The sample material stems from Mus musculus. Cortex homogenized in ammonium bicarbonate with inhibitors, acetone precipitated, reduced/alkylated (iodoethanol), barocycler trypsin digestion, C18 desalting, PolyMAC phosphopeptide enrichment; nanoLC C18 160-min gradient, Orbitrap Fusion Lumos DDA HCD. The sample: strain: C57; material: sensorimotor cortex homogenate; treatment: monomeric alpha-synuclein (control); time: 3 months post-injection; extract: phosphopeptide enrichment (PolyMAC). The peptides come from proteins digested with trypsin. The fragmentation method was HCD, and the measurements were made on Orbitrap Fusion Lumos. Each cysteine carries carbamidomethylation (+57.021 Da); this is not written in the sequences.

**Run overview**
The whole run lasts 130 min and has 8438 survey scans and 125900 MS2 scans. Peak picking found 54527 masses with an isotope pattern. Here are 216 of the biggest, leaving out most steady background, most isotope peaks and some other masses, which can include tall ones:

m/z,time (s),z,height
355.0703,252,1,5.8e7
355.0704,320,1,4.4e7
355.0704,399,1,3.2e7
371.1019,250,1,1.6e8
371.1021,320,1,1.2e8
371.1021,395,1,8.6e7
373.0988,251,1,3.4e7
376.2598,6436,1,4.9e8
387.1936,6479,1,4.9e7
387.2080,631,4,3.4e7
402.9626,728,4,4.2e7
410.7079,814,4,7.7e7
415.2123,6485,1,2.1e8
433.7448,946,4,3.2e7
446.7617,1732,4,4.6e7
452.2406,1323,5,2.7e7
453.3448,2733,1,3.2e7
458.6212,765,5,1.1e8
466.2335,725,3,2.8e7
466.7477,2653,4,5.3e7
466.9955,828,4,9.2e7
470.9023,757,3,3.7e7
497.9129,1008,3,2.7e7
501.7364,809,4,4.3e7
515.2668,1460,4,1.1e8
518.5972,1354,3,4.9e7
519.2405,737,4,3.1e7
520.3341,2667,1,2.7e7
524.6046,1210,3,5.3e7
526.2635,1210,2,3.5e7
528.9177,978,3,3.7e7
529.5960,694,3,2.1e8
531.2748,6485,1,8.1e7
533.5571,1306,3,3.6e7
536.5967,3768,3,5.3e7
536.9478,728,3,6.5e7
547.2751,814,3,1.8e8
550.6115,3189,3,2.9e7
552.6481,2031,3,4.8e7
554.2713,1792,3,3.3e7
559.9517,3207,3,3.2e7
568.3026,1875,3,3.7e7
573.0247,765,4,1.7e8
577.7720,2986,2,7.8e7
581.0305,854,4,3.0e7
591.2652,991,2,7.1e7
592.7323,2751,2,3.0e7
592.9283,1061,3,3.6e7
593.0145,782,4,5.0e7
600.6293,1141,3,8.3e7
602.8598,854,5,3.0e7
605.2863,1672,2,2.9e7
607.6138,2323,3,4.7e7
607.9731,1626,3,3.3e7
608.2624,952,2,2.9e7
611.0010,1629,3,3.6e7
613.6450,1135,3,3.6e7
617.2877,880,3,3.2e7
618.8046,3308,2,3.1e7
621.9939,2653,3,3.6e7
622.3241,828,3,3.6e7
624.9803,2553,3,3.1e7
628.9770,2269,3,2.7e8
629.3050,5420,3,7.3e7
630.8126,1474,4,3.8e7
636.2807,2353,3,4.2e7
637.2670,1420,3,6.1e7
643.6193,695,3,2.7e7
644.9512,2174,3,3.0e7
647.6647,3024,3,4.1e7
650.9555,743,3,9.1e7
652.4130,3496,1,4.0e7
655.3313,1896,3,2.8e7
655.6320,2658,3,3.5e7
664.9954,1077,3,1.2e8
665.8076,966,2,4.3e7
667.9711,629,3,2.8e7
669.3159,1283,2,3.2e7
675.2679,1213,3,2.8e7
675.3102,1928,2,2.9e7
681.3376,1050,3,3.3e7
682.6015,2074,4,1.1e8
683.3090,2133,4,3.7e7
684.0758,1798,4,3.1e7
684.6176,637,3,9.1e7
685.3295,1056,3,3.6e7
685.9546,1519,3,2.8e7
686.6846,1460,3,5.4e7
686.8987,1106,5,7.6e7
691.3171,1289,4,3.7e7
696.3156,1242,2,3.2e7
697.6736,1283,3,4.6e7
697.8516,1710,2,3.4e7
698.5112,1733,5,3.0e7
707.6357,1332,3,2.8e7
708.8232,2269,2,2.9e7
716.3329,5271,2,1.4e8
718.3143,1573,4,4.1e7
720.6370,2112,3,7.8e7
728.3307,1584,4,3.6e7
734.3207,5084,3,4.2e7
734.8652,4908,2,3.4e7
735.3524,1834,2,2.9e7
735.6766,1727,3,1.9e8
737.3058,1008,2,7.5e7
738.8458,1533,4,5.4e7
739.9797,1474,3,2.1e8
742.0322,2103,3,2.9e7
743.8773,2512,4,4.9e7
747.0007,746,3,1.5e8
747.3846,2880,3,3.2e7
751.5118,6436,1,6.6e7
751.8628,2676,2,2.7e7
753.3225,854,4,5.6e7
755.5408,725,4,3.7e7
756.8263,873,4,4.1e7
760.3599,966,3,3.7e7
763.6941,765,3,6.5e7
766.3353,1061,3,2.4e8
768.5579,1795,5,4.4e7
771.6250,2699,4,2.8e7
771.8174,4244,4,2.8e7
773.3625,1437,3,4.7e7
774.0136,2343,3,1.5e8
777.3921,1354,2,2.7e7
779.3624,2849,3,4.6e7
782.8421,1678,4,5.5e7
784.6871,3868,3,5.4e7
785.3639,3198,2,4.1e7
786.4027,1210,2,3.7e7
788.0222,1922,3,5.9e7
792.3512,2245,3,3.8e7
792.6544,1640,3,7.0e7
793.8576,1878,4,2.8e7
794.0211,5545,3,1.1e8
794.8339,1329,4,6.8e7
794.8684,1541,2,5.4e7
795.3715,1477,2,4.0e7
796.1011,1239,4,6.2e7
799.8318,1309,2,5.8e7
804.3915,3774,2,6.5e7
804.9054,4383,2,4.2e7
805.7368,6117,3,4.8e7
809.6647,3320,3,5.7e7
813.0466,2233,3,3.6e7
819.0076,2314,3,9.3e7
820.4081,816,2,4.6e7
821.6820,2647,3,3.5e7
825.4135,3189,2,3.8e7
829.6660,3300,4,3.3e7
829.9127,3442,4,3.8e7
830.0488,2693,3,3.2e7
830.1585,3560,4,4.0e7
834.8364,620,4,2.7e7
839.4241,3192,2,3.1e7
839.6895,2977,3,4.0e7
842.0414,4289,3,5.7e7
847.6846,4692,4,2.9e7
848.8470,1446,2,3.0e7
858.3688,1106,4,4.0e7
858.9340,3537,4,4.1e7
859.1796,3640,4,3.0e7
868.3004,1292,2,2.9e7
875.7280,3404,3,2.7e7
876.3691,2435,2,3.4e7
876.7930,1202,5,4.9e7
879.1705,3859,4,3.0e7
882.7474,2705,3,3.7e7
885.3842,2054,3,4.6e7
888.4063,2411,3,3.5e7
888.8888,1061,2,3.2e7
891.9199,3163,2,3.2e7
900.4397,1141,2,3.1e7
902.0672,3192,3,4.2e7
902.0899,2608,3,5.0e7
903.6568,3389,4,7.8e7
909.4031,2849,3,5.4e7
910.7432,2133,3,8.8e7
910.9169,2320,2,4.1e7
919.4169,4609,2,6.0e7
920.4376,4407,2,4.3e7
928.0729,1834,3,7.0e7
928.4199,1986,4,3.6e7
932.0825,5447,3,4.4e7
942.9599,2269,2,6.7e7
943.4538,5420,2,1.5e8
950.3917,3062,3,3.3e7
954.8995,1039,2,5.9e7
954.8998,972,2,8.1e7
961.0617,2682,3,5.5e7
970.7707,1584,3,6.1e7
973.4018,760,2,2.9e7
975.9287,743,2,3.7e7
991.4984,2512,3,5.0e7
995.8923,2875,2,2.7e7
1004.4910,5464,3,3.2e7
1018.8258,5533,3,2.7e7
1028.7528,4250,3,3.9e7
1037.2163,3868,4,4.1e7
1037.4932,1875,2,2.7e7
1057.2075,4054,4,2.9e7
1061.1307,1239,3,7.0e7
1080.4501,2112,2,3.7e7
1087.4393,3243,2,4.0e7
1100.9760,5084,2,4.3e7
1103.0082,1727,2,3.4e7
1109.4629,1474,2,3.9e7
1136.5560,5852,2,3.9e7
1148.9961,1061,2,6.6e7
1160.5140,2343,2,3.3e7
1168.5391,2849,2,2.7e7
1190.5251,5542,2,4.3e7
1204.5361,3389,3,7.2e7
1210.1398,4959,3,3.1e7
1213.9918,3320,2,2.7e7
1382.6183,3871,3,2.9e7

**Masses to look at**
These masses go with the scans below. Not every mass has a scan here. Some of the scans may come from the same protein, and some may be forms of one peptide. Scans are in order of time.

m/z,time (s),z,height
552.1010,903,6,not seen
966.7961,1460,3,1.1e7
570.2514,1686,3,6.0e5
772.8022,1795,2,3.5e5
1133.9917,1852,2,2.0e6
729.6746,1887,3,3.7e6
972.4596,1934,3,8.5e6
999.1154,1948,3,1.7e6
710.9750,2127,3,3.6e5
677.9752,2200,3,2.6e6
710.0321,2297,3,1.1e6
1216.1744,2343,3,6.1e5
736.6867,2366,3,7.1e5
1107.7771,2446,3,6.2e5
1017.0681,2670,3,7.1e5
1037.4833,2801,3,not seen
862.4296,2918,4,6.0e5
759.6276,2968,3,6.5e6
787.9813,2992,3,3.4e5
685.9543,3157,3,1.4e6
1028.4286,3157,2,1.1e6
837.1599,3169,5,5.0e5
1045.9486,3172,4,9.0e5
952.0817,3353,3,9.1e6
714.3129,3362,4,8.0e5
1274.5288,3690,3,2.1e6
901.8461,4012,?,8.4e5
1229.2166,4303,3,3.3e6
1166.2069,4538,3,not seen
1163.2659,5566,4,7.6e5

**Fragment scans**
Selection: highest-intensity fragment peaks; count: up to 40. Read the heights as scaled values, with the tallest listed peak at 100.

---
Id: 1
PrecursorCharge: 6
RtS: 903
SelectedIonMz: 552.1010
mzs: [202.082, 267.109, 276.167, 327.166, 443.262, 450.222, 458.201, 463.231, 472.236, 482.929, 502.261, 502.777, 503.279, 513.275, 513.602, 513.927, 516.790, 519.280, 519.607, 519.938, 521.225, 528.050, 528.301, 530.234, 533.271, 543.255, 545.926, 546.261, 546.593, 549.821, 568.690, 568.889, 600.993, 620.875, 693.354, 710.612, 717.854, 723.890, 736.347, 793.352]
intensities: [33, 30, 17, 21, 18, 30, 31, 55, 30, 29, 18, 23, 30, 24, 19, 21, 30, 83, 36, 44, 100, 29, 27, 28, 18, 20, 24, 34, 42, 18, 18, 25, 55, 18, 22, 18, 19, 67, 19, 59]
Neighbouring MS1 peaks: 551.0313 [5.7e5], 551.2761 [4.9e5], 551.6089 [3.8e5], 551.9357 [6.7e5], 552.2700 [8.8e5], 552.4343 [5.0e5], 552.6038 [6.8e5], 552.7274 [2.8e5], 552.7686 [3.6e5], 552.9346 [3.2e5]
Fragment assignments: b2 = 202.08, y2 = 276.17, y12(3+) = 482.93, y4 = 502.26, y15(3+) = 600.99, y12(2+) = 723.89
Ranking:
  SNAVS[+79.9663]PTRNEENGAPEKPVEKPHEKPETR | 50%
  another sequence or form | 50%
From: La-related protein 4 (Larp4, Q8BWW4), if the peptide is right

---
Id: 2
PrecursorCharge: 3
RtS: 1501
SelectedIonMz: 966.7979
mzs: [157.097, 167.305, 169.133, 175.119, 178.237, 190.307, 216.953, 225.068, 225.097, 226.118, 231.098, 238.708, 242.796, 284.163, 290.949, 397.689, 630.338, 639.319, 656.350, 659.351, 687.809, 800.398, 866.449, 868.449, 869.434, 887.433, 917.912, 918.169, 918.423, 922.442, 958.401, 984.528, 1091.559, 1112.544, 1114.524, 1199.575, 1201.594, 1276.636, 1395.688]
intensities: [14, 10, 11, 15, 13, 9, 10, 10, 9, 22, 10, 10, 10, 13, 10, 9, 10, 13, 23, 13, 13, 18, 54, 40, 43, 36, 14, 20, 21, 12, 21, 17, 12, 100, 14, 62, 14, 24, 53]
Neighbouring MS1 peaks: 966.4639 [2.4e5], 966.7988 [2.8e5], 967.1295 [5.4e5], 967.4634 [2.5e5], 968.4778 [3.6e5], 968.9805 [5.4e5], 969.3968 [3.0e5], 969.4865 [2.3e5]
Fragment assignments: y1 = 175.12, internal PQ = 226.12, internal PVS = 284.16, y5-NH3 = 639.32, y5 = 656.35, b12(2+) = 687.81, y7 = 800.40, b8-H3PO4 = 866.45, y8 = 887.43, b10-H3PO4 = 1091.56, y10 = 1112.54, y11 = 1199.58, b12-H3PO4 = 1276.64, y13 = 1395.69
Ranking:
  S[+79.9663]PSQQRLSPQGQQPVSPQSGSPQQQR selected as M+1 | 55%
  SPSQQRLS[+79.9663]PQGQQPVSPQSGSPQQQR selected as M+1 | 25%
  SPS[+79.9663]QQRLSPQGQQPVSPQSGSPQQQR selected as M+1 | 10%
From: Synapsin-3 (Syn3, Q8JZP2)

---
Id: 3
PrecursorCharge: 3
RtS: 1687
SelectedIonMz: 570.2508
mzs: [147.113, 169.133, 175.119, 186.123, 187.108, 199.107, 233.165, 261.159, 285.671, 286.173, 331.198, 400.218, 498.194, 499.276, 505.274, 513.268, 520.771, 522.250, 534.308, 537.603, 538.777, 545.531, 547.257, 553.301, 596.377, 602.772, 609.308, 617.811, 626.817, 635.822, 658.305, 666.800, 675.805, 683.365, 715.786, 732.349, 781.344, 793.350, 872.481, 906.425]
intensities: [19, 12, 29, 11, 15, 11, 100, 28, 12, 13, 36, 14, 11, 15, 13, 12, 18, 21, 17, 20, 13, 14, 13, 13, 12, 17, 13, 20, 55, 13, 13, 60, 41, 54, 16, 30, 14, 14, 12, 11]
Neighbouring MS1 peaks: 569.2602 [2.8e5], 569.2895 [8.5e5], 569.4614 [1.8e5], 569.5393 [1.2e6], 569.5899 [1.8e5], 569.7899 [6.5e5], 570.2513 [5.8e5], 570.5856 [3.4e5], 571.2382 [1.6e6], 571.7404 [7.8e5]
Fragment assignments: y1 = 147.11, internal SV = 187.11, a2 = 233.17, b2 = 261.16, y3 = 331.20, y4-H3PO4 = 400.22, y4 = 498.19, y10-H3PO4(2+) = 547.26, y12-H3PO4(2+) = 675.81, y7-H3PO4 = 683.37, y12-H2O(2+) = 715.79, y13-H3PO4(2+) = 732.35, y7 = 781.34
Ranking:
  FLEQSRS[+79.9663]PSVS[+79.9663]PSK | 65%
  FLEQS[+79.9663]RSPSVS[+79.9663]PSK | 30%
From: Syndetin (Vps50, Q8CI71)

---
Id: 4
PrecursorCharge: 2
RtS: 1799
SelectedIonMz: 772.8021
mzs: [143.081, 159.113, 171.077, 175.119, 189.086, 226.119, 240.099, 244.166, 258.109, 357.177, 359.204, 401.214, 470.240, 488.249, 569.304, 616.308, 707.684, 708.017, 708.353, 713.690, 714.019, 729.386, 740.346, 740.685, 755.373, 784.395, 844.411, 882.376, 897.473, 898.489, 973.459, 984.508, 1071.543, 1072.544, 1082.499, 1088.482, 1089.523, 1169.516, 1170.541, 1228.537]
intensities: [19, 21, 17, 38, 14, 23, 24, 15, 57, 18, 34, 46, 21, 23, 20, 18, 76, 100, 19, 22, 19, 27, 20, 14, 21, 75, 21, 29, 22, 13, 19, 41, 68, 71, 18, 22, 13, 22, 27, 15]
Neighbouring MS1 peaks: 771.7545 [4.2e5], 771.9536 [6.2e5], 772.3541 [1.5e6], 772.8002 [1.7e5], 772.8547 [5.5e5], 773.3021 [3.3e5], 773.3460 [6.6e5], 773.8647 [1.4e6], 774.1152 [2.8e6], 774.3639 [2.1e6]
Fragment assignments: y1 = 175.12, y3 = 359.20, y4-H2O = 470.24, y4 = 488.25, y5 = 616.31, y6 = 729.39, y7 = 844.41, y8 = 973.46, y9 = 1088.48, y11-H3PO4 = 1228.54
Ranking:
  SMS[+79.9663]ADEDLQEPSR | 80%
  S[+79.9663]MSADEDLQEPSR | 20%
From: Negative elongation factor E (Nelfe, P19426)

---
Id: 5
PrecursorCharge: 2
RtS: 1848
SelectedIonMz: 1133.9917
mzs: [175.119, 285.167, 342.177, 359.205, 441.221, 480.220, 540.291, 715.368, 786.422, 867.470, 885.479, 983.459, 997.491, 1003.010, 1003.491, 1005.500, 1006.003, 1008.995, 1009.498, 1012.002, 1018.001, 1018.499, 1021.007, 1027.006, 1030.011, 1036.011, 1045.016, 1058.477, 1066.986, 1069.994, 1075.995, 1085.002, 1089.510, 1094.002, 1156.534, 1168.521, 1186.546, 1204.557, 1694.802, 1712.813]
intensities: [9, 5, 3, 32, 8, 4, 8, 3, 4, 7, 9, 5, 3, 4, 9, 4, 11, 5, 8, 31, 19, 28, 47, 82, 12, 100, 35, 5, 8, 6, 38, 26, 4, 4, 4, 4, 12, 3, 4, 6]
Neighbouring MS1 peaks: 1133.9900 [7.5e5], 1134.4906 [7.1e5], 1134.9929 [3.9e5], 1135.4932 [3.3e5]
Fragment assignments: y1 = 175.12, b2 = 285.17, y3-NH3 = 342.18, y3 = 359.21, b4-H3PO4 = 441.22, b5-H3PO4 = 540.29, y7-H3PO4 = 715.37, y8-H3PO4 = 786.42, y9-H3PO4 = 885.48, y9 = 983.46, precursor-H3PO4(2+) = 1085.00, b11-H3PO4 = 1186.55
Ranking:
  RQSS[+79.9663]VTSQSQDVASLSS[+79.9663]PSR | 35%
  RQS[+79.9663]SVTSQSQDVASLSS[+79.9663]PSR | 20%
  RQSS[+79.9663]VTSQSQDVAS[+79.9663]LSSPSR | 5%
  RQSS[+79.9663]VTSQSQDVASLS[+79.9663]SPSR | 5%
  another sequence or form | 35%
From: Calcium-transporting ATPase (Atp2b2, S4R1C4), if the peptide is right

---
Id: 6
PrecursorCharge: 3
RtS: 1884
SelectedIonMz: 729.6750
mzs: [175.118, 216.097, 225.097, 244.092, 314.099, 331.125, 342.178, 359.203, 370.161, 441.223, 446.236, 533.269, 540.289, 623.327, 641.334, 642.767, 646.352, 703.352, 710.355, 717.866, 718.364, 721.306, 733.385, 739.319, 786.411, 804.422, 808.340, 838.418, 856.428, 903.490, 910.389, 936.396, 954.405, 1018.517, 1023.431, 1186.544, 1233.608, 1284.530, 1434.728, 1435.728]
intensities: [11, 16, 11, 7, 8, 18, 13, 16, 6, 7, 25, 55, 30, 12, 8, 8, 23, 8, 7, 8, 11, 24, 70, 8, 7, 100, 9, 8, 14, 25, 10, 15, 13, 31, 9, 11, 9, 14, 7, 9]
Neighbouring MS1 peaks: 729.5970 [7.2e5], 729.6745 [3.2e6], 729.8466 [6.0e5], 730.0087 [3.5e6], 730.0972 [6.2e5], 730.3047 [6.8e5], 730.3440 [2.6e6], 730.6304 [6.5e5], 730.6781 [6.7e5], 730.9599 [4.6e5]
Fragment assignments: y1 = 175.12, internal QS = 216.10, internal QD = 244.09, internal SQD = 331.13, y3-NH3 = 342.18, y3 = 359.20, b6(2+) = 370.16, b4-H3PO4 = 441.22, y4 = 446.24, y5 = 533.27, b5-H3PO4 = 540.29, b6-H3PO4 = 641.33, b11(2+) = 642.77, y6 = 646.35, b6-H2O = 721.31, y7 = 733.39, b6 = 739.32, y8-H2O = 786.41, y8 = 804.42, b7-H2O = 808.34, b8-H3PO4 = 856.43, y9 = 903.49, b8-H2O = 936.40, b8 = 954.41, y10 = 1018.52, b9-H2O = 1023.43, b11-H3PO4 = 1186.54, y12 = 1233.61, b11 = 1284.53
Ranking:
  RQSS[+79.9663]VTSQSQDVASLSSPSR | 50%
  RQS[+79.9663]SVTSQSQDVASLSSPSR | 45%
From: Calcium-transporting ATPase (Atp2b2, S4R1C4)

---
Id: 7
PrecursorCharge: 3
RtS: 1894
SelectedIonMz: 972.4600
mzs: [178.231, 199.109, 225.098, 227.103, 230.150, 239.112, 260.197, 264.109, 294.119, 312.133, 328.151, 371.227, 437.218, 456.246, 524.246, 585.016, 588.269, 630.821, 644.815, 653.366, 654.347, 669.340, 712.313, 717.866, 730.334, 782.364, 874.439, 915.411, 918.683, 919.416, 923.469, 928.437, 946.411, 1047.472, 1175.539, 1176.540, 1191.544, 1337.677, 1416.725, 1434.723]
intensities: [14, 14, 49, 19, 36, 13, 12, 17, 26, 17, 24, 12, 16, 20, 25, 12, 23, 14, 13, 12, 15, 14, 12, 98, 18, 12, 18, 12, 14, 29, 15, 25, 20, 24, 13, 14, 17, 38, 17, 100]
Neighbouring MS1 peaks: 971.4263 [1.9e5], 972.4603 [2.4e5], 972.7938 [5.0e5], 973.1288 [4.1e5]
Fragment assignments: internal PT = 199.11, b2 = 225.10, internal PE = 227.10, internal TK = 230.15, internal TH = 239.11, y2 = 260.20, b3-H2O = 294.12, b3 = 312.13, internal TPE = 328.15, y3-NH3 = 371.23, internal PETK = 456.25, y5 = 653.37, internal PTPETK = 654.35, y11(2+) = 669.34, y12(2+) = 717.87, b7-H3PO4 = 730.33, b9-H3PO4 = 928.44, b21-H2O(2+) = 1191.54, y11 = 1337.68, y12-H2O = 1416.73, y12 = 1434.72
Ranking:
  SHSPTHT[+79.9663]PTPETKPPTEDELHQQIK | 45%
  SHSPTHTPT[+79.9663]PETKPPTEDELHQQIK | 20%
  SHS[+79.9663]PTHTPTPETKPPTEDELHQQIK | 10%
  SHSPT[+79.9663]HTPTPETKPPTEDELHQQIK | 10%
  another sequence or form | 15%
From: Regulator of G-protein signaling 7 (Rgs7, O54829)

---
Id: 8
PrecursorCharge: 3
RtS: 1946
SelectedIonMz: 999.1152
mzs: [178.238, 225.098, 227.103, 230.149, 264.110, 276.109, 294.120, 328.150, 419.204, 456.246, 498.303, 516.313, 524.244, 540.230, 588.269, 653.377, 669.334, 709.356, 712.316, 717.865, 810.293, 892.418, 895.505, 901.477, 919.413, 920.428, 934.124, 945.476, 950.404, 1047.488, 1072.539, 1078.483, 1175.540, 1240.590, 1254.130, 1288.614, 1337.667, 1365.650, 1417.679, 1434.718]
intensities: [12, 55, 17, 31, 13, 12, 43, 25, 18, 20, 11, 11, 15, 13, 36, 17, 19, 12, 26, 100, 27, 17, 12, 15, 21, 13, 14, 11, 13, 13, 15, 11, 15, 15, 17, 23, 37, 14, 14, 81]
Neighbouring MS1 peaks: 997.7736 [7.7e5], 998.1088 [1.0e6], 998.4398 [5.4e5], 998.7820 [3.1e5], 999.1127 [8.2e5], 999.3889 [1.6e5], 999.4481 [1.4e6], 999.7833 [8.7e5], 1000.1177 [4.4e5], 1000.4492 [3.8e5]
Fragment assignments: b2 = 225.10, internal PE = 227.10, internal TK = 230.15, b3-H3PO4 = 294.12, internal TPE = 328.15, internal PETK = 456.25, y4-H2O = 498.30, y4 = 516.31, internal PPTED = 540.23, y5 = 653.38, y11(2+) = 669.33, y12-NH3(2+) = 709.36, y12(2+) = 717.87, b7-H3PO4 = 810.29, y7 = 895.51, y16(2+) = 945.48, y11 = 1337.67, y12-NH3 = 1417.68, y12 = 1434.72
Ranking:
  SHS[+79.9663]PTHT[+79.9663]PTPETKPPTEDELHQQIK | 55%
  SHS[+79.9663]PTHTPT[+79.9663]PETKPPTEDELHQQIK | 20%
  SHS[+79.9663]PT[+79.9663]HTPTPETKPPTEDELHQQIK | 10%
  another sequence or form | 15%
From: Regulator of G-protein signaling 7 (Rgs7, O54829)

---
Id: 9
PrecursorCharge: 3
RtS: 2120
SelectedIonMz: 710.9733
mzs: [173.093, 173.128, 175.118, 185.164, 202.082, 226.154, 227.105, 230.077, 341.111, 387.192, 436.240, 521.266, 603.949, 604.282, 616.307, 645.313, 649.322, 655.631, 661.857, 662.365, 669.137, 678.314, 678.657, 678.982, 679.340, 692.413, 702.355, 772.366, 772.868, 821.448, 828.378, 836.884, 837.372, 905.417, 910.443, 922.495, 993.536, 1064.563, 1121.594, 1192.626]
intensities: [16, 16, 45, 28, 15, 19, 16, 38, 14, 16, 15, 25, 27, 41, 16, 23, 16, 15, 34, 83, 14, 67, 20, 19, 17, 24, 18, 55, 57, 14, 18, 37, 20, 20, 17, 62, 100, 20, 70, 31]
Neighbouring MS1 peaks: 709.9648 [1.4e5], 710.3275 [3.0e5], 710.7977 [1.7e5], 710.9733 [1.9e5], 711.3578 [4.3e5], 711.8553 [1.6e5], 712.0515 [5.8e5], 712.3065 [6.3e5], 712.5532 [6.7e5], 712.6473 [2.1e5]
Fragment assignments: y1 = 175.12, b4(2+) = 230.08, y8(2+) = 436.24, y17(3+) = 603.95, y17(3+)+i = 604.28, precursor-H3PO4(3+) = 678.31, y13(2+) = 679.34, y15(2+) = 772.37, y15(2+)+i = 772.87, y16-NH3(2+) = 828.38, y16(2+) = 836.88, y17(2+) = 905.42
Ranking:
  S[+79.9663]PGHEGEGGGEWPGISGERR | 90%
From: non-specific serine/threonine protein kinase (Lmtk3, A0A3B2WCD2)
Looks chimeric with: DNAGAATEEFIKR, 2+, precursor 711.35. Ions: y5 = 692.41, y6 = 821.45, y7 = 922.50, y8 = 993.54, y10 = 1121.59, y11 = 1192.63

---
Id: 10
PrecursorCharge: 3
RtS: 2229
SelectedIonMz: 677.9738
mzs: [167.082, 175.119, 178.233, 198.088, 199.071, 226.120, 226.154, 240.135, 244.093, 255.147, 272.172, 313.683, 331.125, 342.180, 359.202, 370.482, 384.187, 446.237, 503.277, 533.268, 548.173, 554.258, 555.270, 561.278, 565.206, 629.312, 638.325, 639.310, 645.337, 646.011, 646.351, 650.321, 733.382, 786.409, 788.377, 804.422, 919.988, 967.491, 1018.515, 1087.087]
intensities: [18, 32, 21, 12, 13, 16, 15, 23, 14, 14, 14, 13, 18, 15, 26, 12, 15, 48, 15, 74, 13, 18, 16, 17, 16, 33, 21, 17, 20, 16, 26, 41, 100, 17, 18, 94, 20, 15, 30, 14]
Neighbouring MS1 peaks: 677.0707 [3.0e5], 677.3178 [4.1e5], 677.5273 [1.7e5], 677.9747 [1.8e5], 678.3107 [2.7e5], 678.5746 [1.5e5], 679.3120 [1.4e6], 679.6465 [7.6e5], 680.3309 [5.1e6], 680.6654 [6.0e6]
Fragment assignments: y1 = 175.12, b2-H2O = 198.09, b2-NH3 = 199.07, internal QD = 244.09, internal SQD = 331.13, y3-NH3 = 342.18, y3 = 359.20, b4-H3PO4 = 384.19, y4 = 446.24, y5 = 533.27, b5-H2O = 565.21, y6 = 646.35, y7 = 733.38, y8-H2O = 786.41, y8 = 804.42, y10 = 1018.52
Ranking:
  QSS[+79.9663]VTSQSQDVASLSSPSR selected as M+1 | 35%
  QS[+79.9663]SVTSQSQDVASLSSPSR selected as M+1 | 20%
  QSSVTS[+79.9663]QSQDVASLSSPSR selected as M+1 | 20%
  QSSVT[+79.9663]SQSQDVASLSSPSR selected as M+1 | 10%
  another sequence or form | 15%
From: Calcium-transporting ATPase (Atp2b2, S4R1C4)

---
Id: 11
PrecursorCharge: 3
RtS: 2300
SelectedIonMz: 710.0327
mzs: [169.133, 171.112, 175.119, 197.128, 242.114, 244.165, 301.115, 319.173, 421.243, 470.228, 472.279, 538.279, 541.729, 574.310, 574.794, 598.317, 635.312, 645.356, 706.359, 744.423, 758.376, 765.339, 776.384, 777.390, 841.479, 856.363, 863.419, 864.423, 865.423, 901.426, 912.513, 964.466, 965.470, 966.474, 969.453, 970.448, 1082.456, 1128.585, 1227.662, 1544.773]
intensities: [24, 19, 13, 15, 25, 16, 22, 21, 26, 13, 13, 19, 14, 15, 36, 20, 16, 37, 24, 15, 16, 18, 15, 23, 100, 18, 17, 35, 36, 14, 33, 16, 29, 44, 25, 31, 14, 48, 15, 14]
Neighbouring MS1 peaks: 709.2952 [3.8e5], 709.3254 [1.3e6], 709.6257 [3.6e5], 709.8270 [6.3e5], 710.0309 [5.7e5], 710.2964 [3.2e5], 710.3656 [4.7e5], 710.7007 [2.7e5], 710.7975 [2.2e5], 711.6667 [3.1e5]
Fragment assignments: b2 = 171.11, y2 = 244.17, internal DGQ = 301.12, y8(2+) = 421.24, internal PVASDK = 598.32, y6 = 645.36, y7 = 744.42, y8 = 841.48, b9 = 901.43, y9 = 912.51, y11 = 1128.59, y12 = 1227.66, y15 = 1544.77
Ranking:
  VADGQISTEVSEAPVASDKPK | 99%
From: Sodium- and chloride-dependent GABA transporter 1 (Slc6a1, P31648)

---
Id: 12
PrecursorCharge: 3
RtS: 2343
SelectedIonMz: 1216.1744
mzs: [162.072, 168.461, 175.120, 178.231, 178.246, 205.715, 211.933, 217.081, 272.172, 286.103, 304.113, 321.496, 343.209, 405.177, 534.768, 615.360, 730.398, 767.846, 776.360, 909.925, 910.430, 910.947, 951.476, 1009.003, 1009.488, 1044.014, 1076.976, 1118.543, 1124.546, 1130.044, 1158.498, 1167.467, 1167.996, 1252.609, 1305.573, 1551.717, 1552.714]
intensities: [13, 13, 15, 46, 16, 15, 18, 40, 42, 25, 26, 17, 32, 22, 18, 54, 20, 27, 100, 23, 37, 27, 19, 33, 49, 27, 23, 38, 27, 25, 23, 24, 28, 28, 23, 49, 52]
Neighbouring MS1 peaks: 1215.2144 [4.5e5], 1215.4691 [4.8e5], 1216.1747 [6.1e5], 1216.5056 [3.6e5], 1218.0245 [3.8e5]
Fragment assignments: y1 = 175.12, b2 = 217.08, y2 = 272.17, b3-H2O = 286.10, b3 = 304.11, y3 = 343.21, y6 = 615.36, y7 = 730.40, y14-NH3(2+) = 767.85, y14(2+) = 776.36, y17(2+) = 909.93, y17(2+)+i = 910.43, y18-H2O(2+) = 951.48, y19(2+) = 1009.00, y10 = 1124.55, y11 = 1252.61, y14 = 1551.72, y14+i = 1552.71
Ranking:
  TDSFSNTASS[+79.9663]PDATS[+79.9663]PTGPLPSDQHQEDSGKAPR selected as M+1 | 25%
  TDSFSNTAS[+79.9663]SPDATS[+79.9663]PTGPLPSDQHQEDSGKAPR selected as M+1 | 10%
  TDSFSNTAS[+79.9663]S[+79.9663]PDATSPTGPLPSDQHQEDSGKAPR selected as M+1 | 10%
  TDSFSNTASS[+79.9663]PDAT[+79.9663]SPTGPLPSDQHQEDSGKAPR selected as M+1 | 5%
  another sequence or form | 50%
From: Rho GTPase-activating protein 25 (Arhgap25, Q8BYW1), if the peptide is right

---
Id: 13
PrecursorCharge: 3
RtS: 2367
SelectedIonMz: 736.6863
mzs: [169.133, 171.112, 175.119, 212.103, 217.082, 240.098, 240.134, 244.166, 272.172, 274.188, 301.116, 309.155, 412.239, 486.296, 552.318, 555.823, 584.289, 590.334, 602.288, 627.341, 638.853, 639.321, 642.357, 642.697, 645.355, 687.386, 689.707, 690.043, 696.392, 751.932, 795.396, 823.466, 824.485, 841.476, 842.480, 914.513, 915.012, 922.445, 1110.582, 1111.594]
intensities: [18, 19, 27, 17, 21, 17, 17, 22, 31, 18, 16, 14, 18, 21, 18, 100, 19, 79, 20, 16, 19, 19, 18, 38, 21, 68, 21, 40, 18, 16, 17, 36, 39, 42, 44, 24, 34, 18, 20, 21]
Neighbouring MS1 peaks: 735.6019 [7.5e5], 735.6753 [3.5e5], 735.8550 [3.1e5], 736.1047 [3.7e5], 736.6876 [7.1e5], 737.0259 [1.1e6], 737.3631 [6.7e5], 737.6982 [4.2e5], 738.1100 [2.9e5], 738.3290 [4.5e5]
Against scan 11, this peptide measures about 79.96 Da heavier. The peaks in common include that scan's b2, y2, y6 and y8.
Fragment assignments: b2 = 171.11, y2 = 244.17, y8-H2O(2+) = 412.24, y6-H2O = 627.34, y6 = 645.36, y8-H2O = 823.47, y8 = 841.48, y8+i = 842.48, y11-H3PO4 = 1110.58, y11-H3PO4+i = 1111.59
Ranking:
  VADGQISTEVS[+79.9663]EAPVASDKPK | 50%
  VADGQISTEVSEAPVAS[+79.9663]DKPK | 30%
  another sequence or form | 20%
From: Sodium- and chloride-dependent GABA transporter 1 (Slc6a1, P31648)

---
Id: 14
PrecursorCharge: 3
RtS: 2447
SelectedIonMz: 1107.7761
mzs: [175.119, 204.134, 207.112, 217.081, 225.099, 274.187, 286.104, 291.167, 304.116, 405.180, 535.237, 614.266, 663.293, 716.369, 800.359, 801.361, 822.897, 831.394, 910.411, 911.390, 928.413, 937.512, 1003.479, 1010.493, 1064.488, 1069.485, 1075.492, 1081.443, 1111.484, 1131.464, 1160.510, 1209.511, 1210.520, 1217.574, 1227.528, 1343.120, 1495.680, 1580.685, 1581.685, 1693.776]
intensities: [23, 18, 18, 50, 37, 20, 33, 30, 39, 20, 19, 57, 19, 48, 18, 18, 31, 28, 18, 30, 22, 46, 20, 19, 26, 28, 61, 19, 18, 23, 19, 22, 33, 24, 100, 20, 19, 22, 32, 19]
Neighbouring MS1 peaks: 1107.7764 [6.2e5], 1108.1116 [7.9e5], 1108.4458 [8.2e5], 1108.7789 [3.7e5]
Fragment assignments: y2 = 204.13, b2 = 217.08, b3-H2O = 286.10, y3 = 291.17, b3 = 304.12, y5 = 535.24, y11(2+) = 614.27, y6 = 663.29, y7 = 800.36, y7+i = 801.36, y8-H2O = 910.41, y8-NH3 = 911.39, y8 = 928.41, y23-H3PO4(2+) = 1160.51, y23(2+) = 1209.51, y11 = 1227.53
Ranking:
  TDSFS[+79.9663]NTASSPDATS[+79.9663]PTGPLPSDQHQEDSGK | 25%
  TDSFS[+79.9663]NTASS[+79.9663]PDATSPTGPLPSDQHQEDSGK | 10%
  TDSFSNT[+79.9663]ASSPDATS[+79.9663]PTGPLPSDQHQEDSGK | 5%
  TDSFSNTAS[+79.9663]SPDATS[+79.9663]PTGPLPSDQHQEDSGK | 5%
  another sequence or form | 55%
From: Rho GTPase-activating protein 25 (Arhgap25, Q8BYW1), if the peptide is right

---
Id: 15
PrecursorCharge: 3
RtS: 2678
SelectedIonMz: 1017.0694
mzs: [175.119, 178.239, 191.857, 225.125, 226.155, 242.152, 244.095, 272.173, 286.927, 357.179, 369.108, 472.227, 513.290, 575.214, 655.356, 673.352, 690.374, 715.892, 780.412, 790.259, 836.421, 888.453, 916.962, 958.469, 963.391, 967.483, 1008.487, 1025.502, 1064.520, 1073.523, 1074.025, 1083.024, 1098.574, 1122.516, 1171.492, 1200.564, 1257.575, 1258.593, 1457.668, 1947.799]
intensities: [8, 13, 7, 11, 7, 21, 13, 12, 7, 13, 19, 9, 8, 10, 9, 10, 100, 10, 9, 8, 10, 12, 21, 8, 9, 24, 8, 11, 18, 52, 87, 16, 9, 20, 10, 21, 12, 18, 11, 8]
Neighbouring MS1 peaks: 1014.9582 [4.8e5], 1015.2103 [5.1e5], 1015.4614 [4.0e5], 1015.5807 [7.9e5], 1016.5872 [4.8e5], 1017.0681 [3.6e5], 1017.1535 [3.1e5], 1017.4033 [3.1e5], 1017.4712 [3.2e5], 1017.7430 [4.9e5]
Fragment assignments: y1 = 175.12, b2-NH3 = 225.13, b2 = 242.15, internal QD = 244.10, y2 = 272.17, b3 = 357.18, y6-NH3 = 673.35, y6 = 690.37, y13-H3PO4(2+) = 715.89, y14-H3PO4(2+) = 780.41, y16-H3PO4(2+) = 888.45, y17-H3PO4(2+) = 916.96, y18-H3PO4(2+) = 967.48, y20-H3PO4(2+) = 1073.52, y20-H3PO4(2+)+i = 1074.03, y20(2+) = 1122.52
Ranking:
  LQDS[+79.9663]S[+79.9663]DPDTGSEEEVSSRLS[+79.9663]PPHSPR | 65%
  LQDS[+79.9663]S[+79.9663]DPDTGSEEEVSS[+79.9663]RLSPPHSPR | 10%
  LQDS[+79.9663]S[+79.9663]DPDTGSEEEVS[+79.9663]SRLSPPHSPR | 10%
From: Rho guanine nucleotide exchange factor 2 (Arhgef2, Q60875)

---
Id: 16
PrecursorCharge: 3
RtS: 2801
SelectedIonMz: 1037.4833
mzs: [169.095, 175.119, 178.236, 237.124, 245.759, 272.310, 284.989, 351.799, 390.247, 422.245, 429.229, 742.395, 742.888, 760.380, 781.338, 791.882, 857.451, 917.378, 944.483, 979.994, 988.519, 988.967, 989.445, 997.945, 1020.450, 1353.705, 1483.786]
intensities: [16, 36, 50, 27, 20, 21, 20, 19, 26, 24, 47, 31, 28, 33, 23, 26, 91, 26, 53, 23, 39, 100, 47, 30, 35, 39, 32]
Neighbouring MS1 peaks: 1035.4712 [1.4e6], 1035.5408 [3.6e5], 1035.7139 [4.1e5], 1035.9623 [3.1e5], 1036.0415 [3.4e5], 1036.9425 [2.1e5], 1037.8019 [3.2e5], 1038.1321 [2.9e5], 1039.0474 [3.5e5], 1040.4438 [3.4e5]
Fragment assignments: y1 = 175.12, y3 = 390.25, y8(2+) = 429.23, b7 = 781.34, y8 = 857.45, y9 = 944.48, y14 = 1353.71
Ranking:
  TSTYDNVPTS[+79.9663]PQSQGNPAGALSPPASDSKR | 35%
  TSTYDNVPTSPQS[+79.9663]QGNPAGALSPPASDSKR | 15%
  TSTYDNVPT[+79.9663]SPQSQGNPAGALSPPASDSKR | 5%
  another sequence or form | 45%
From: Rho GTPase-activating protein 25 (Arhgap25, Q8BYW1), if the peptide is right

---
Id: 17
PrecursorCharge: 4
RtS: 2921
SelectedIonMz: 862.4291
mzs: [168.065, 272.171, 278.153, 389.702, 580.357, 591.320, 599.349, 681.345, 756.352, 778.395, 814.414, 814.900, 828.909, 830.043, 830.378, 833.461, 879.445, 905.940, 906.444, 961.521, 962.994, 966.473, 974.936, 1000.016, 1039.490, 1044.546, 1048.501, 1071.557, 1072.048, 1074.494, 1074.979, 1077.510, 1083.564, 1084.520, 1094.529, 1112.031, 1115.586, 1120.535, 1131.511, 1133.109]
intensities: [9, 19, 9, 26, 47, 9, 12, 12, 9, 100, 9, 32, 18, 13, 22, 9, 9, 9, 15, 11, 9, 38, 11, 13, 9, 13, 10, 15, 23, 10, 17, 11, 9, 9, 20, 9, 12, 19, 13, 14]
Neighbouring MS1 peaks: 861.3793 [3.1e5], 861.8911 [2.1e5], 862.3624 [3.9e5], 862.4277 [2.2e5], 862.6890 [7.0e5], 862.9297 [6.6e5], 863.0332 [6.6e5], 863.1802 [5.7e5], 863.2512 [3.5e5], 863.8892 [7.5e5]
Fragment assignments: y2 = 272.17, y8(2+) = 389.70, b5-H3PO4 = 580.36, y7 = 681.35, y8 = 778.40, b14(2+) = 828.91, y9 = 879.45, b16(2+) = 905.94, b16(2+)+i = 906.44, y10 = 966.47, b19-H2O(2+) = 1039.49, b19(2+) = 1048.50, b21-H3PO4(2+) = 1071.56, y11-NH3 = 1077.51, y11 = 1094.53, b21-NH3(2+) = 1112.03, b21(2+) = 1120.54
Ranking:
  LLRQS[+79.9663]PPLAGREEEPGLGDSGIQSTPGSGHAPR | 90%
From: Palmitoyltransferase ZDHHC5 (Zdhhc5, Q8VDZ4)

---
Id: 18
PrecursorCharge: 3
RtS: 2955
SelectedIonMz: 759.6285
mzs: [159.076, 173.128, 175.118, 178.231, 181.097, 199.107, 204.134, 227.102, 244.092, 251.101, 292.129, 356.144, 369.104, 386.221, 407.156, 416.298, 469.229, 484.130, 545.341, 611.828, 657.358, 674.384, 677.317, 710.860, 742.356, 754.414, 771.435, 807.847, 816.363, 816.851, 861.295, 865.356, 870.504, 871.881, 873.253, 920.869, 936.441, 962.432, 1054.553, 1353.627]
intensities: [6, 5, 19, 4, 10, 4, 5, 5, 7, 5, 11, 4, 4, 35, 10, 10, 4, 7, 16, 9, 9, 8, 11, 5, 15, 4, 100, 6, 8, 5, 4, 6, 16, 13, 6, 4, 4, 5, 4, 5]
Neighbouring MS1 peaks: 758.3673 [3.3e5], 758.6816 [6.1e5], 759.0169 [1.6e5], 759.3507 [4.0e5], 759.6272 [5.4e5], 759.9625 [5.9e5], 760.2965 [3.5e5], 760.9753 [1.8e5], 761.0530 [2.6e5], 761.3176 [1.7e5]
Fragment assignments: b2 = 159.08, y1 = 175.12, internal PE-CO = 199.11, internal PE = 227.10, internal QD = 244.09, internal YQ = 292.13, internal PEE = 356.14, y6(2+) = 386.22, internal YQD = 407.16, y3 = 416.30, internal PEEL = 469.23, y4 = 545.34, y5-NH3 = 657.36, y5 = 674.38, y6-NH3 = 754.41, y6 = 771.44, y14-H3PO4(2+) = 865.36, y7 = 870.50, y9-H3PO4 = 1054.55
Ranking:
  SAYQDYDS[+79.9663]DS[+79.9663]DVPEELKR | 50%
  SAYQDY[+79.9663]DSDS[+79.9663]DVPEELKR | 30%
  SAYQDY[+79.9663]DS[+79.9663]DSDVPEELKR | 10%
From: Syndetin (Vps50, Q8CI71)

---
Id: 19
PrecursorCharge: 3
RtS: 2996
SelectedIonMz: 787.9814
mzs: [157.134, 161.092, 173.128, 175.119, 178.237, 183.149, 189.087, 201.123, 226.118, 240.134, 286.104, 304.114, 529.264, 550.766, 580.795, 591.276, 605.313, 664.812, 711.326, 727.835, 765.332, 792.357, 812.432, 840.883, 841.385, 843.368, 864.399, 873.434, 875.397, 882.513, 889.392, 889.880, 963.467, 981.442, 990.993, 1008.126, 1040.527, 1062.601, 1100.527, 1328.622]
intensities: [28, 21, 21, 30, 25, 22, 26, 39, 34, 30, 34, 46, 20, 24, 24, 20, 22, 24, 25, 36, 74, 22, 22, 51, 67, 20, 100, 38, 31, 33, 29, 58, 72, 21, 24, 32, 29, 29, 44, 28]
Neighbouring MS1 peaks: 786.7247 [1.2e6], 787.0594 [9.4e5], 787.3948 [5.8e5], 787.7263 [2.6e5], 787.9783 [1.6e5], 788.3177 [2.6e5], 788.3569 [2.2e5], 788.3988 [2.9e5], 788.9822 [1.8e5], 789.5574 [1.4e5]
Fragment assignments: a2 = 161.09, y1 = 175.12, b2 = 189.09, b3-H2O = 286.10, b3 = 304.11, y9(2+) = 550.77, y11(2+) = 664.81, y13-H3PO4(2+) = 727.84, y6 = 765.33, y14-H3PO4(2+) = 792.36, y15-H3PO4(2+) = 840.88, y15-H3PO4(2+)+i = 841.39, y7 = 864.40, y8 = 963.47, y9 = 1100.53, y11 = 1328.62
Ranking:
  TSDLS[+79.9663]PEGS[+79.9663]PMHVVCSQQSR | 99%
From: Protein-associating with the carboxyl-terminal domain of ezrin (Scyl3, Q9DBQ7)

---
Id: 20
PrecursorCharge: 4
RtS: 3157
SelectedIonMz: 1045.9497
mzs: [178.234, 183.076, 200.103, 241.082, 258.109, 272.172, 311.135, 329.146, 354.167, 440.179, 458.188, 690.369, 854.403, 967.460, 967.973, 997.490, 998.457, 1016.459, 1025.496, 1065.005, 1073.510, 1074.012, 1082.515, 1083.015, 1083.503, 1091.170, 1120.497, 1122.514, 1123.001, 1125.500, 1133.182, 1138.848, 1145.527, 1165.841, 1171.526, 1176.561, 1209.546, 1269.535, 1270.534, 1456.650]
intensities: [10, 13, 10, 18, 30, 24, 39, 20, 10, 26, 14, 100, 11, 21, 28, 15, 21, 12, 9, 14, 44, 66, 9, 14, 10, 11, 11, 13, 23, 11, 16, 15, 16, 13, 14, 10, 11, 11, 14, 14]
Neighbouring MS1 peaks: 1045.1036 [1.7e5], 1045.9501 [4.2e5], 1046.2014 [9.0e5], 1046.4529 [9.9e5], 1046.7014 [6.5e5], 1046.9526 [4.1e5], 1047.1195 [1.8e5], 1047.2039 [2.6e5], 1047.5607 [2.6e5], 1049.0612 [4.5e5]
Fragment assignments: b2-H2O = 183.08, internal AQ = 200.10, internal QE = 258.11, y2 = 272.17, b3-H2O = 311.14, b3 = 329.15, b4-H2O = 440.18, b4 = 458.19, y6 = 690.37, y18(2+) = 1016.46, y20-H3PO4(2+) = 1073.51, y20-H3PO4(2+)+i = 1074.01
Ranking:
  EAQELGS[+79.9663]PEDRLQDSSDPDTGSEEEVSSRLS[+79.9663]PPHSPR | 30%
  EAQELGS[+79.9663]PEDRLQDSSDPDTGSEEEVSS[+79.9663]RLSPPHSPR | 5%
  EAQELGS[+79.9663]PEDRLQDSSDPDTGSEEEVS[+79.9663]SRLSPPHSPR | 5%
  another sequence or form | 60%
From: Rho guanine nucleotide exchange factor 2 (Arhgef2, Q60875), if the peptide is right

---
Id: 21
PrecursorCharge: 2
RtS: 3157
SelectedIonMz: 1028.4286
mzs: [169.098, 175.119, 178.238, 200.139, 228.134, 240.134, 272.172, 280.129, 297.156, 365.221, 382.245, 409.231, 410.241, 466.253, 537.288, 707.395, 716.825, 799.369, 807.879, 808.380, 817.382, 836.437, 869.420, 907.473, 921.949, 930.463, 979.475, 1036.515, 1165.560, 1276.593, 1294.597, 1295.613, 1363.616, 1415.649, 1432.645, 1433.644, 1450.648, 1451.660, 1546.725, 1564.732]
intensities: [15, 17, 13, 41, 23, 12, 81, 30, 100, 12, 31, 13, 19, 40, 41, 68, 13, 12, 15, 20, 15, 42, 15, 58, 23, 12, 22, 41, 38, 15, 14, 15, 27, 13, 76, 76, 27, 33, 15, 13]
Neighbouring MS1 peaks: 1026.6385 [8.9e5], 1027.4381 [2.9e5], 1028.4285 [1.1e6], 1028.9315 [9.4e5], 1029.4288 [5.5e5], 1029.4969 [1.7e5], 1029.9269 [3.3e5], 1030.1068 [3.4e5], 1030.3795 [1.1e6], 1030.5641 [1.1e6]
Fragment assignments: y1 = 175.12, a2 = 200.14, b2 = 228.13, y2 = 272.17, b3-H3PO4 = 297.16, y3 = 409.23, b4-H3PO4 = 410.24, y4 = 466.25, y5 = 537.29, y7 = 707.40, y8 = 836.44, y9 = 907.47, y10 = 1036.52, y11 = 1165.56, y12-H2O = 1276.59, y12 = 1294.60, y13-H3PO4 = 1363.62, y14-H3PO4 = 1450.65, y14-H3PO4+i = 1451.66
Ranking:
  NIS[+79.9663]LSS[+79.9663]EEEAEGLAGHPR | 85%
  NIS[+79.9663]LS[+79.9663]SEEEAEGLAGHPR | 10%
From: Rab-like protein 6 (Rabl6, Q5U3K5)

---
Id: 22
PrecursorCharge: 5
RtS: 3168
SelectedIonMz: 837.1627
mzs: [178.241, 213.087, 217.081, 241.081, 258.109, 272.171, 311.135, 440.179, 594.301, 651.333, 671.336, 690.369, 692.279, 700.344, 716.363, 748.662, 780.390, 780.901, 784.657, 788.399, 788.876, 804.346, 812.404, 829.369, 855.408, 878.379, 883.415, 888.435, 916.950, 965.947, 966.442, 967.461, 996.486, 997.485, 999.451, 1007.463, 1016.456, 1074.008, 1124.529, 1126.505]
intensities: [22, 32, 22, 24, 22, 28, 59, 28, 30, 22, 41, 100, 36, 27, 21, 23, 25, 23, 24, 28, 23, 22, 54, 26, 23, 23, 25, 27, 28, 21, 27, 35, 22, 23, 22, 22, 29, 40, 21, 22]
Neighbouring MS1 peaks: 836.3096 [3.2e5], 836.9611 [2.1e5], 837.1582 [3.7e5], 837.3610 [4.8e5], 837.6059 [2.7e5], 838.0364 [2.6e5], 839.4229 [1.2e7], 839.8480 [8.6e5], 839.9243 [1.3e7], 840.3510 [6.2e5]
Fragment assignments: y2 = 272.17, b3-H2O = 311.14, b4-H2O = 440.18, y6 = 690.37, y12(2+) = 700.34, y20(3+) = 748.66, y14-H3PO4(2+) = 780.39, y16-H3PO4(2+) = 888.44, y17-H3PO4(2+) = 916.95, y17(2+) = 965.95, y17(2+)+i = 966.44, y18-H3PO4(2+) = 967.46, y18-H2O(2+) = 1007.46, y18(2+) = 1016.46
Ranking:
  EAQELGS[+79.9663]PEDRLQDSSDPDTGSEEEVSSRLS[+79.9663]PPHSPR selected as M+1 | 35%
  EAQELGSPEDRLQDS[+79.9663]SDPDTGSEEEVSSRLS[+79.9663]PPHSPR selected as M+1 | 5%
  EAQELGSPEDRLQDSS[+79.9663]DPDTGSEEEVSSRLS[+79.9663]PPHSPR selected as M+1 | 5%
  another sequence or form | 55%
From: Rho guanine nucleotide exchange factor 2 (Arhgef2, Q60875), if the peptide is right

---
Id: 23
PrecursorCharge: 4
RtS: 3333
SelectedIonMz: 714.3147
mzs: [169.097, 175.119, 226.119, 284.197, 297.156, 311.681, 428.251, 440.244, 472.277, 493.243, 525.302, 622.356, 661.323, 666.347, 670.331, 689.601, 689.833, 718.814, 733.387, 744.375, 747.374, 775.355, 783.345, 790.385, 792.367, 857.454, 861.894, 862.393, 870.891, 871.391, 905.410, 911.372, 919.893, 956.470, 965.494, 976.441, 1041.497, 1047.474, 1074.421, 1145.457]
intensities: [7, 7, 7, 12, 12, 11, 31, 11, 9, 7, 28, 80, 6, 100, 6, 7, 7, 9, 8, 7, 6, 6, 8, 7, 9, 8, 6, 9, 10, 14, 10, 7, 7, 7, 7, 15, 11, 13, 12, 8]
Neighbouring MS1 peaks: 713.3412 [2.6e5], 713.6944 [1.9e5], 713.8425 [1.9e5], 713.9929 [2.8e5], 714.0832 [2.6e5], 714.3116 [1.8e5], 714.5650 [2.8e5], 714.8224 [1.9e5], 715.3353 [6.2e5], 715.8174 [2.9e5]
Fragment assignments: internal GPA = 226.12, internal PAQ = 297.16, y6(2+) = 311.68, y4 = 428.25, y5 = 525.30, y6 = 622.36, b12-H3PO4(2+) = 718.81, y7-NH3 = 733.39, b6 = 744.38, b7 = 857.45, b9-H3PO4 = 1041.50
Ranking:
  FPVREDLS[+79.9663]DVT[+79.9663]DEDTGPAQPPPPSK | 50%
  FPVREDLS[+79.9663]DVTDEDT[+79.9663]GPAQPPPPSK | 35%
  another sequence or form | 15%
From: Rab-like protein 6 (Rabl6, Q5U3K5)

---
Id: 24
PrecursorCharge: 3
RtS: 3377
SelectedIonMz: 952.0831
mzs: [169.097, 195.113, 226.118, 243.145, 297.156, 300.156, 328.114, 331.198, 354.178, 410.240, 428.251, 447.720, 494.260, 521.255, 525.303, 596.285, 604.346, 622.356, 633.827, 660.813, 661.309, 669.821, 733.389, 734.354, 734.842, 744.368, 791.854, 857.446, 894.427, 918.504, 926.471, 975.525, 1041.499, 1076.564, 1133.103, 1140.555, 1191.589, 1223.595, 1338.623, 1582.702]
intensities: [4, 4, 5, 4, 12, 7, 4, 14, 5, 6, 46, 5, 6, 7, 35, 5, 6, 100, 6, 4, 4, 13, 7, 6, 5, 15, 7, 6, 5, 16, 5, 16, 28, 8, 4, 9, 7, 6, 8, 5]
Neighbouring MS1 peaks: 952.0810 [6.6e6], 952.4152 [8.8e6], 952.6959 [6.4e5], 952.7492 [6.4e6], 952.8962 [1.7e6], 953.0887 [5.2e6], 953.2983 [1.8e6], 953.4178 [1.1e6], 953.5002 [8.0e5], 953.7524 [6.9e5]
Fragment assignments: internal PA = 169.10, internal PP = 195.11, internal QP = 226.12, internal PAQ = 297.16, y3 = 331.20, internal GPAQ = 354.18, y4-H2O = 410.24, y4 = 428.25, b9-H3PO4(2+) = 521.26, y5 = 525.30, y6-H2O = 604.35, y6 = 622.36, y7-NH3 = 733.39, b6 = 744.37, b7 = 857.45, y9 = 918.50, b8-H3PO4 = 926.47, y10 = 975.53, b9-H3PO4 = 1041.50, y11 = 1076.56
Ranking:
  FPVREDLS[+79.9663]DVT[+79.9663]DEDTGPAQPPPPSK | 95%
From: Rab-like protein 6 (Rabl6, Q5U3K5)

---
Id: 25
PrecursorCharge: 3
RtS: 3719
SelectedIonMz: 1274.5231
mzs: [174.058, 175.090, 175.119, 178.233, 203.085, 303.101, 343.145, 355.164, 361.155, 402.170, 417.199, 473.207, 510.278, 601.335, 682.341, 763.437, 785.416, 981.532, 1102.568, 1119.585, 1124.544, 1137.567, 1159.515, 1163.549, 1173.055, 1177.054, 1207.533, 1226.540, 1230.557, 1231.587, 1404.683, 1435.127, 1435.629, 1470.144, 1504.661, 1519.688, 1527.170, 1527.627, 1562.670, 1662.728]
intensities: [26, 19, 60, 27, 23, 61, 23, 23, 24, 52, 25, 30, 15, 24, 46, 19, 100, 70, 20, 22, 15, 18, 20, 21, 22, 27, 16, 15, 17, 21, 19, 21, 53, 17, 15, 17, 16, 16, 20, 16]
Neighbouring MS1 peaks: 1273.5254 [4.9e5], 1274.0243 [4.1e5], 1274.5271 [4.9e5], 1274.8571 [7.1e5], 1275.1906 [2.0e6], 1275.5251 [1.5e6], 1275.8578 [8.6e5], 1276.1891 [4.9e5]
Fragment assignments: b1 = 174.06, y1 = 175.12, b2 = 303.10, b3 = 402.17, b4 = 473.21, y4 = 510.28, y6 = 763.44
Ranking:
  [+42.0106]-MEVAEANS[+79.9663]PTEEEEEEEEEGEETISEPRPHTR | 35%
  [+42.0106]-MEVAEANSPTEEEEEEEEEGEETIS[+79.9663]EPRPHTR | 10%
  [+42.0106]-MEVAEANSPTEEEEEEEEEGEET[+79.9663]ISEPRPHTR | 5%
  another sequence or form | 50%
From: BRISC and BRCA1-A complex member 1 (Babam1, Q3UI43), if the peptide is right

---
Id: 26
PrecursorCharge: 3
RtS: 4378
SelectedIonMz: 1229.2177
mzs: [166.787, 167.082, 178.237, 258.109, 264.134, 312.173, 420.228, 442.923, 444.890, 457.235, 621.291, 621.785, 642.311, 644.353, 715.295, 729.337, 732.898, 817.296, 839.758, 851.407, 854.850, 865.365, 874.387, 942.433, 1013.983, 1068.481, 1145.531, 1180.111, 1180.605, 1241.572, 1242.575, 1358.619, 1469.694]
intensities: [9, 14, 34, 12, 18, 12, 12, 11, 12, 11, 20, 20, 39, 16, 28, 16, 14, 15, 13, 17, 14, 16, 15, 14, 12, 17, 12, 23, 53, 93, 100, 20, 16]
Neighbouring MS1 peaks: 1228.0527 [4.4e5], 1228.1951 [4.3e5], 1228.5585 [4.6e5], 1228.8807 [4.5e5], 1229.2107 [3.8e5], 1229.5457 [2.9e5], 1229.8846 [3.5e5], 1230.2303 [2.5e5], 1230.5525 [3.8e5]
Fragment assignments: nothing assigned
Ranking: no reliable match

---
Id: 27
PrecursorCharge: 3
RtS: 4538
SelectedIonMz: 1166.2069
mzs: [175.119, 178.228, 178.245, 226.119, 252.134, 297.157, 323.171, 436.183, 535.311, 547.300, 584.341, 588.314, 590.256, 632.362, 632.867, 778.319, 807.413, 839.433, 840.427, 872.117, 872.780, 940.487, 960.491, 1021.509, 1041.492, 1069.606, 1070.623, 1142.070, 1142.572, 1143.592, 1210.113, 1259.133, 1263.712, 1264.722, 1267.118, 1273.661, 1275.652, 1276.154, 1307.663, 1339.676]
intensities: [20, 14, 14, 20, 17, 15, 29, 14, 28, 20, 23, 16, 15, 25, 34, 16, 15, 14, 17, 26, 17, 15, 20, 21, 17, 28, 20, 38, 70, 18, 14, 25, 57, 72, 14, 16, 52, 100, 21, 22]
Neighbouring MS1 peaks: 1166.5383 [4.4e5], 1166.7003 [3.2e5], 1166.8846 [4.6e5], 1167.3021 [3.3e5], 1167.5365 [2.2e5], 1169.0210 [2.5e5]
Fragment assignments: y1 = 175.12, internal GPA = 226.12, internal PAQ = 297.16, internal QPP = 323.17, y10(2+) = 535.31, y5 = 547.30, internal PAQPPP = 588.31, y12(2+) = 632.36, y12(2+)+i = 632.87, b7-H2O = 839.43, b7-NH3 = 840.43, b9-H3PO4 = 1041.49, y10 = 1069.61, y12 = 1263.71, y12+i = 1264.72
Ranking:
  FPVREDLS[+79.9663]DVT[+79.9663]DEDTGPAQPPPPSKLPGAFR selected as M+1 | 30%
  FPVREDLS[+79.9663]DVTDEDT[+79.9663]GPAQPPPPSKLPGAFR selected as M+1 | 30%
  another sequence or form | 40%
From: Rab-like protein 6 (Rabl6, Q5U3K5), if the peptide is right

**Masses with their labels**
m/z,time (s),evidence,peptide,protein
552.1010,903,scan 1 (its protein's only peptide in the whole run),SNAVS[+79.9663]PTRNEENGAPEKPVEKPHEKPETR (uncertain),"Larp4, if the peptide is right (rests on one peptide)"
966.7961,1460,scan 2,S[+79.9663]PSQQRLSPQGQQPVSPQSGSPQQQR selected as M+1 (site uncertain),Syn3
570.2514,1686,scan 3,FLEQSRS[+79.9663]PSVS[+79.9663]PSK (site uncertain),Vps50
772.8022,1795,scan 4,SMS[+79.9663]ADEDLQEPSR (site uncertain),Nelfe
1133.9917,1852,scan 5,RQSS[+79.9663]VTSQSQDVASLSS[+79.9663]PSR (only a guess),"Atp2b2, if the peptide is right"
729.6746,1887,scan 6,RQSS[+79.9663]VTSQSQDVASLSSPSR (site uncertain),Atp2b2
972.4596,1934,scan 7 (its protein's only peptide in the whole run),SHSPTHT[+79.9663]PTPETKPPTEDELHQQIK (site uncertain),Rgs7 (rests on one peptide)
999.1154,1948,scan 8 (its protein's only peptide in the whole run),SHS[+79.9663]PTHT[+79.9663]PTPETKPPTEDELHQQIK (site uncertain),Rgs7 (rests on one peptide)
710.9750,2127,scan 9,S[+79.9663]PGHEGEGGGEWPGISGERR,Lmtk3
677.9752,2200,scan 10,QSS[+79.9663]VTSQSQDVASLSSPSR selected as M+1 (site uncertain),Atp2b2
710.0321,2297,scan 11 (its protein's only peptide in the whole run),VADGQISTEVSEAPVASDKPK,Slc6a1 (rests on one peptide)
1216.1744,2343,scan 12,TDSFSNTASS[+79.9663]PDATS[+79.9663]PTGPLPSDQHQEDSGKAPR selected as M+1 (only a guess),"Arhgap25, if the peptide is right"
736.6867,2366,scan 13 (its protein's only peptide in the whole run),VADGQISTEVS[+79.9663]EAPVASDKPK (site uncertain),Slc6a1 (rests on one peptide)
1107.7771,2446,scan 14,TDSFS[+79.9663]NTASSPDATS[+79.9663]PTGPLPSDQHQEDSGK (only a guess),"Arhgap25, if the peptide is right"
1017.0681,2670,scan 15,LQDS[+79.9663]S[+79.9663]DPDTGSEEEVSSRLS[+79.9663]PPHSPR (site uncertain),Arhgef2
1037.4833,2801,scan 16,TSTYDNVPTS[+79.9663]PQSQGNPAGALSPPASDSKR (only a guess),"Arhgap25, if the peptide is right"
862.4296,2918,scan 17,LLRQS[+79.9663]PPLAGREEEPGLGDSGIQSTPGSGHAPR,Zdhhc5
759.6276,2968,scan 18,SAYQDYDS[+79.9663]DS[+79.9663]DVPEELKR (site uncertain),Vps50
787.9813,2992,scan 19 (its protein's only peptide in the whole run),TSDLS[+79.9663]PEGS[+79.9663]PMHVVCSQQSR,Scyl3 (rests on one peptide)
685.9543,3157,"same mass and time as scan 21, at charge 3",NIS[+79.9663]LSS[+79.9663]EEEAEGLAGHPR (site uncertain),Rabl6
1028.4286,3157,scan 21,NIS[+79.9663]LSS[+79.9663]EEEAEGLAGHPR (site uncertain),Rabl6
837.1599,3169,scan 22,EAQELGS[+79.9663]PEDRLQDSSDPDTGSEEEVSSRLS[+79.9663]PPHSPR selected as M+1 (only a guess),"Arhgef2, if the peptide is right"
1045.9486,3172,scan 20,EAQELGS[+79.9663]PEDRLQDSSDPDTGSEEEVSSRLS[+79.9663]PPHSPR (only a guess),"Arhgef2, if the peptide is right"
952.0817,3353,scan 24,FPVREDLS[+79.9663]DVT[+79.9663]DEDTGPAQPPPPSK,Rabl6
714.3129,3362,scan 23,FPVREDLS[+79.9663]DVT[+79.9663]DEDTGPAQPPPPSK (site uncertain),Rabl6
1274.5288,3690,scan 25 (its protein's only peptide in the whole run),[+42.0106]-MEVAEANS[+79.9663]PTEEEEEEEEEGEETISEPRPHTR (only a guess),"Babam1, if the peptide is right (rests on one peptide)"
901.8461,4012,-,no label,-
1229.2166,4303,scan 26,no label,-
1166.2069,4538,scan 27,FPVREDLS[+79.9663]DVT[+79.9663]DEDTGPAQPPPPSKLPGAFR selected as M+1 (only a guess),"Rabl6, if the peptide is right"
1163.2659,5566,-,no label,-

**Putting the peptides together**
- Scans 3 and 18: 2 peptides of Syndetin (Vps50, Q8CI71). These scans cover residues 488-501 and 552-569 of its 964 residues.
- Scans 6 and 10: 2 peptides of Calcium-transporting ATPase (Atp2b2, S4R1C4). These scans cover residues 1114-1133 of its 1154 residues. Scan 5 may belong here too.
- Scans 21, 23 and 24: 2 peptides of Rab-like protein 6 (Rabl6, Q5U3K5). These scans cover residues 478-495 and 587-611 of its 725 residues. Scan 27 may belong here too.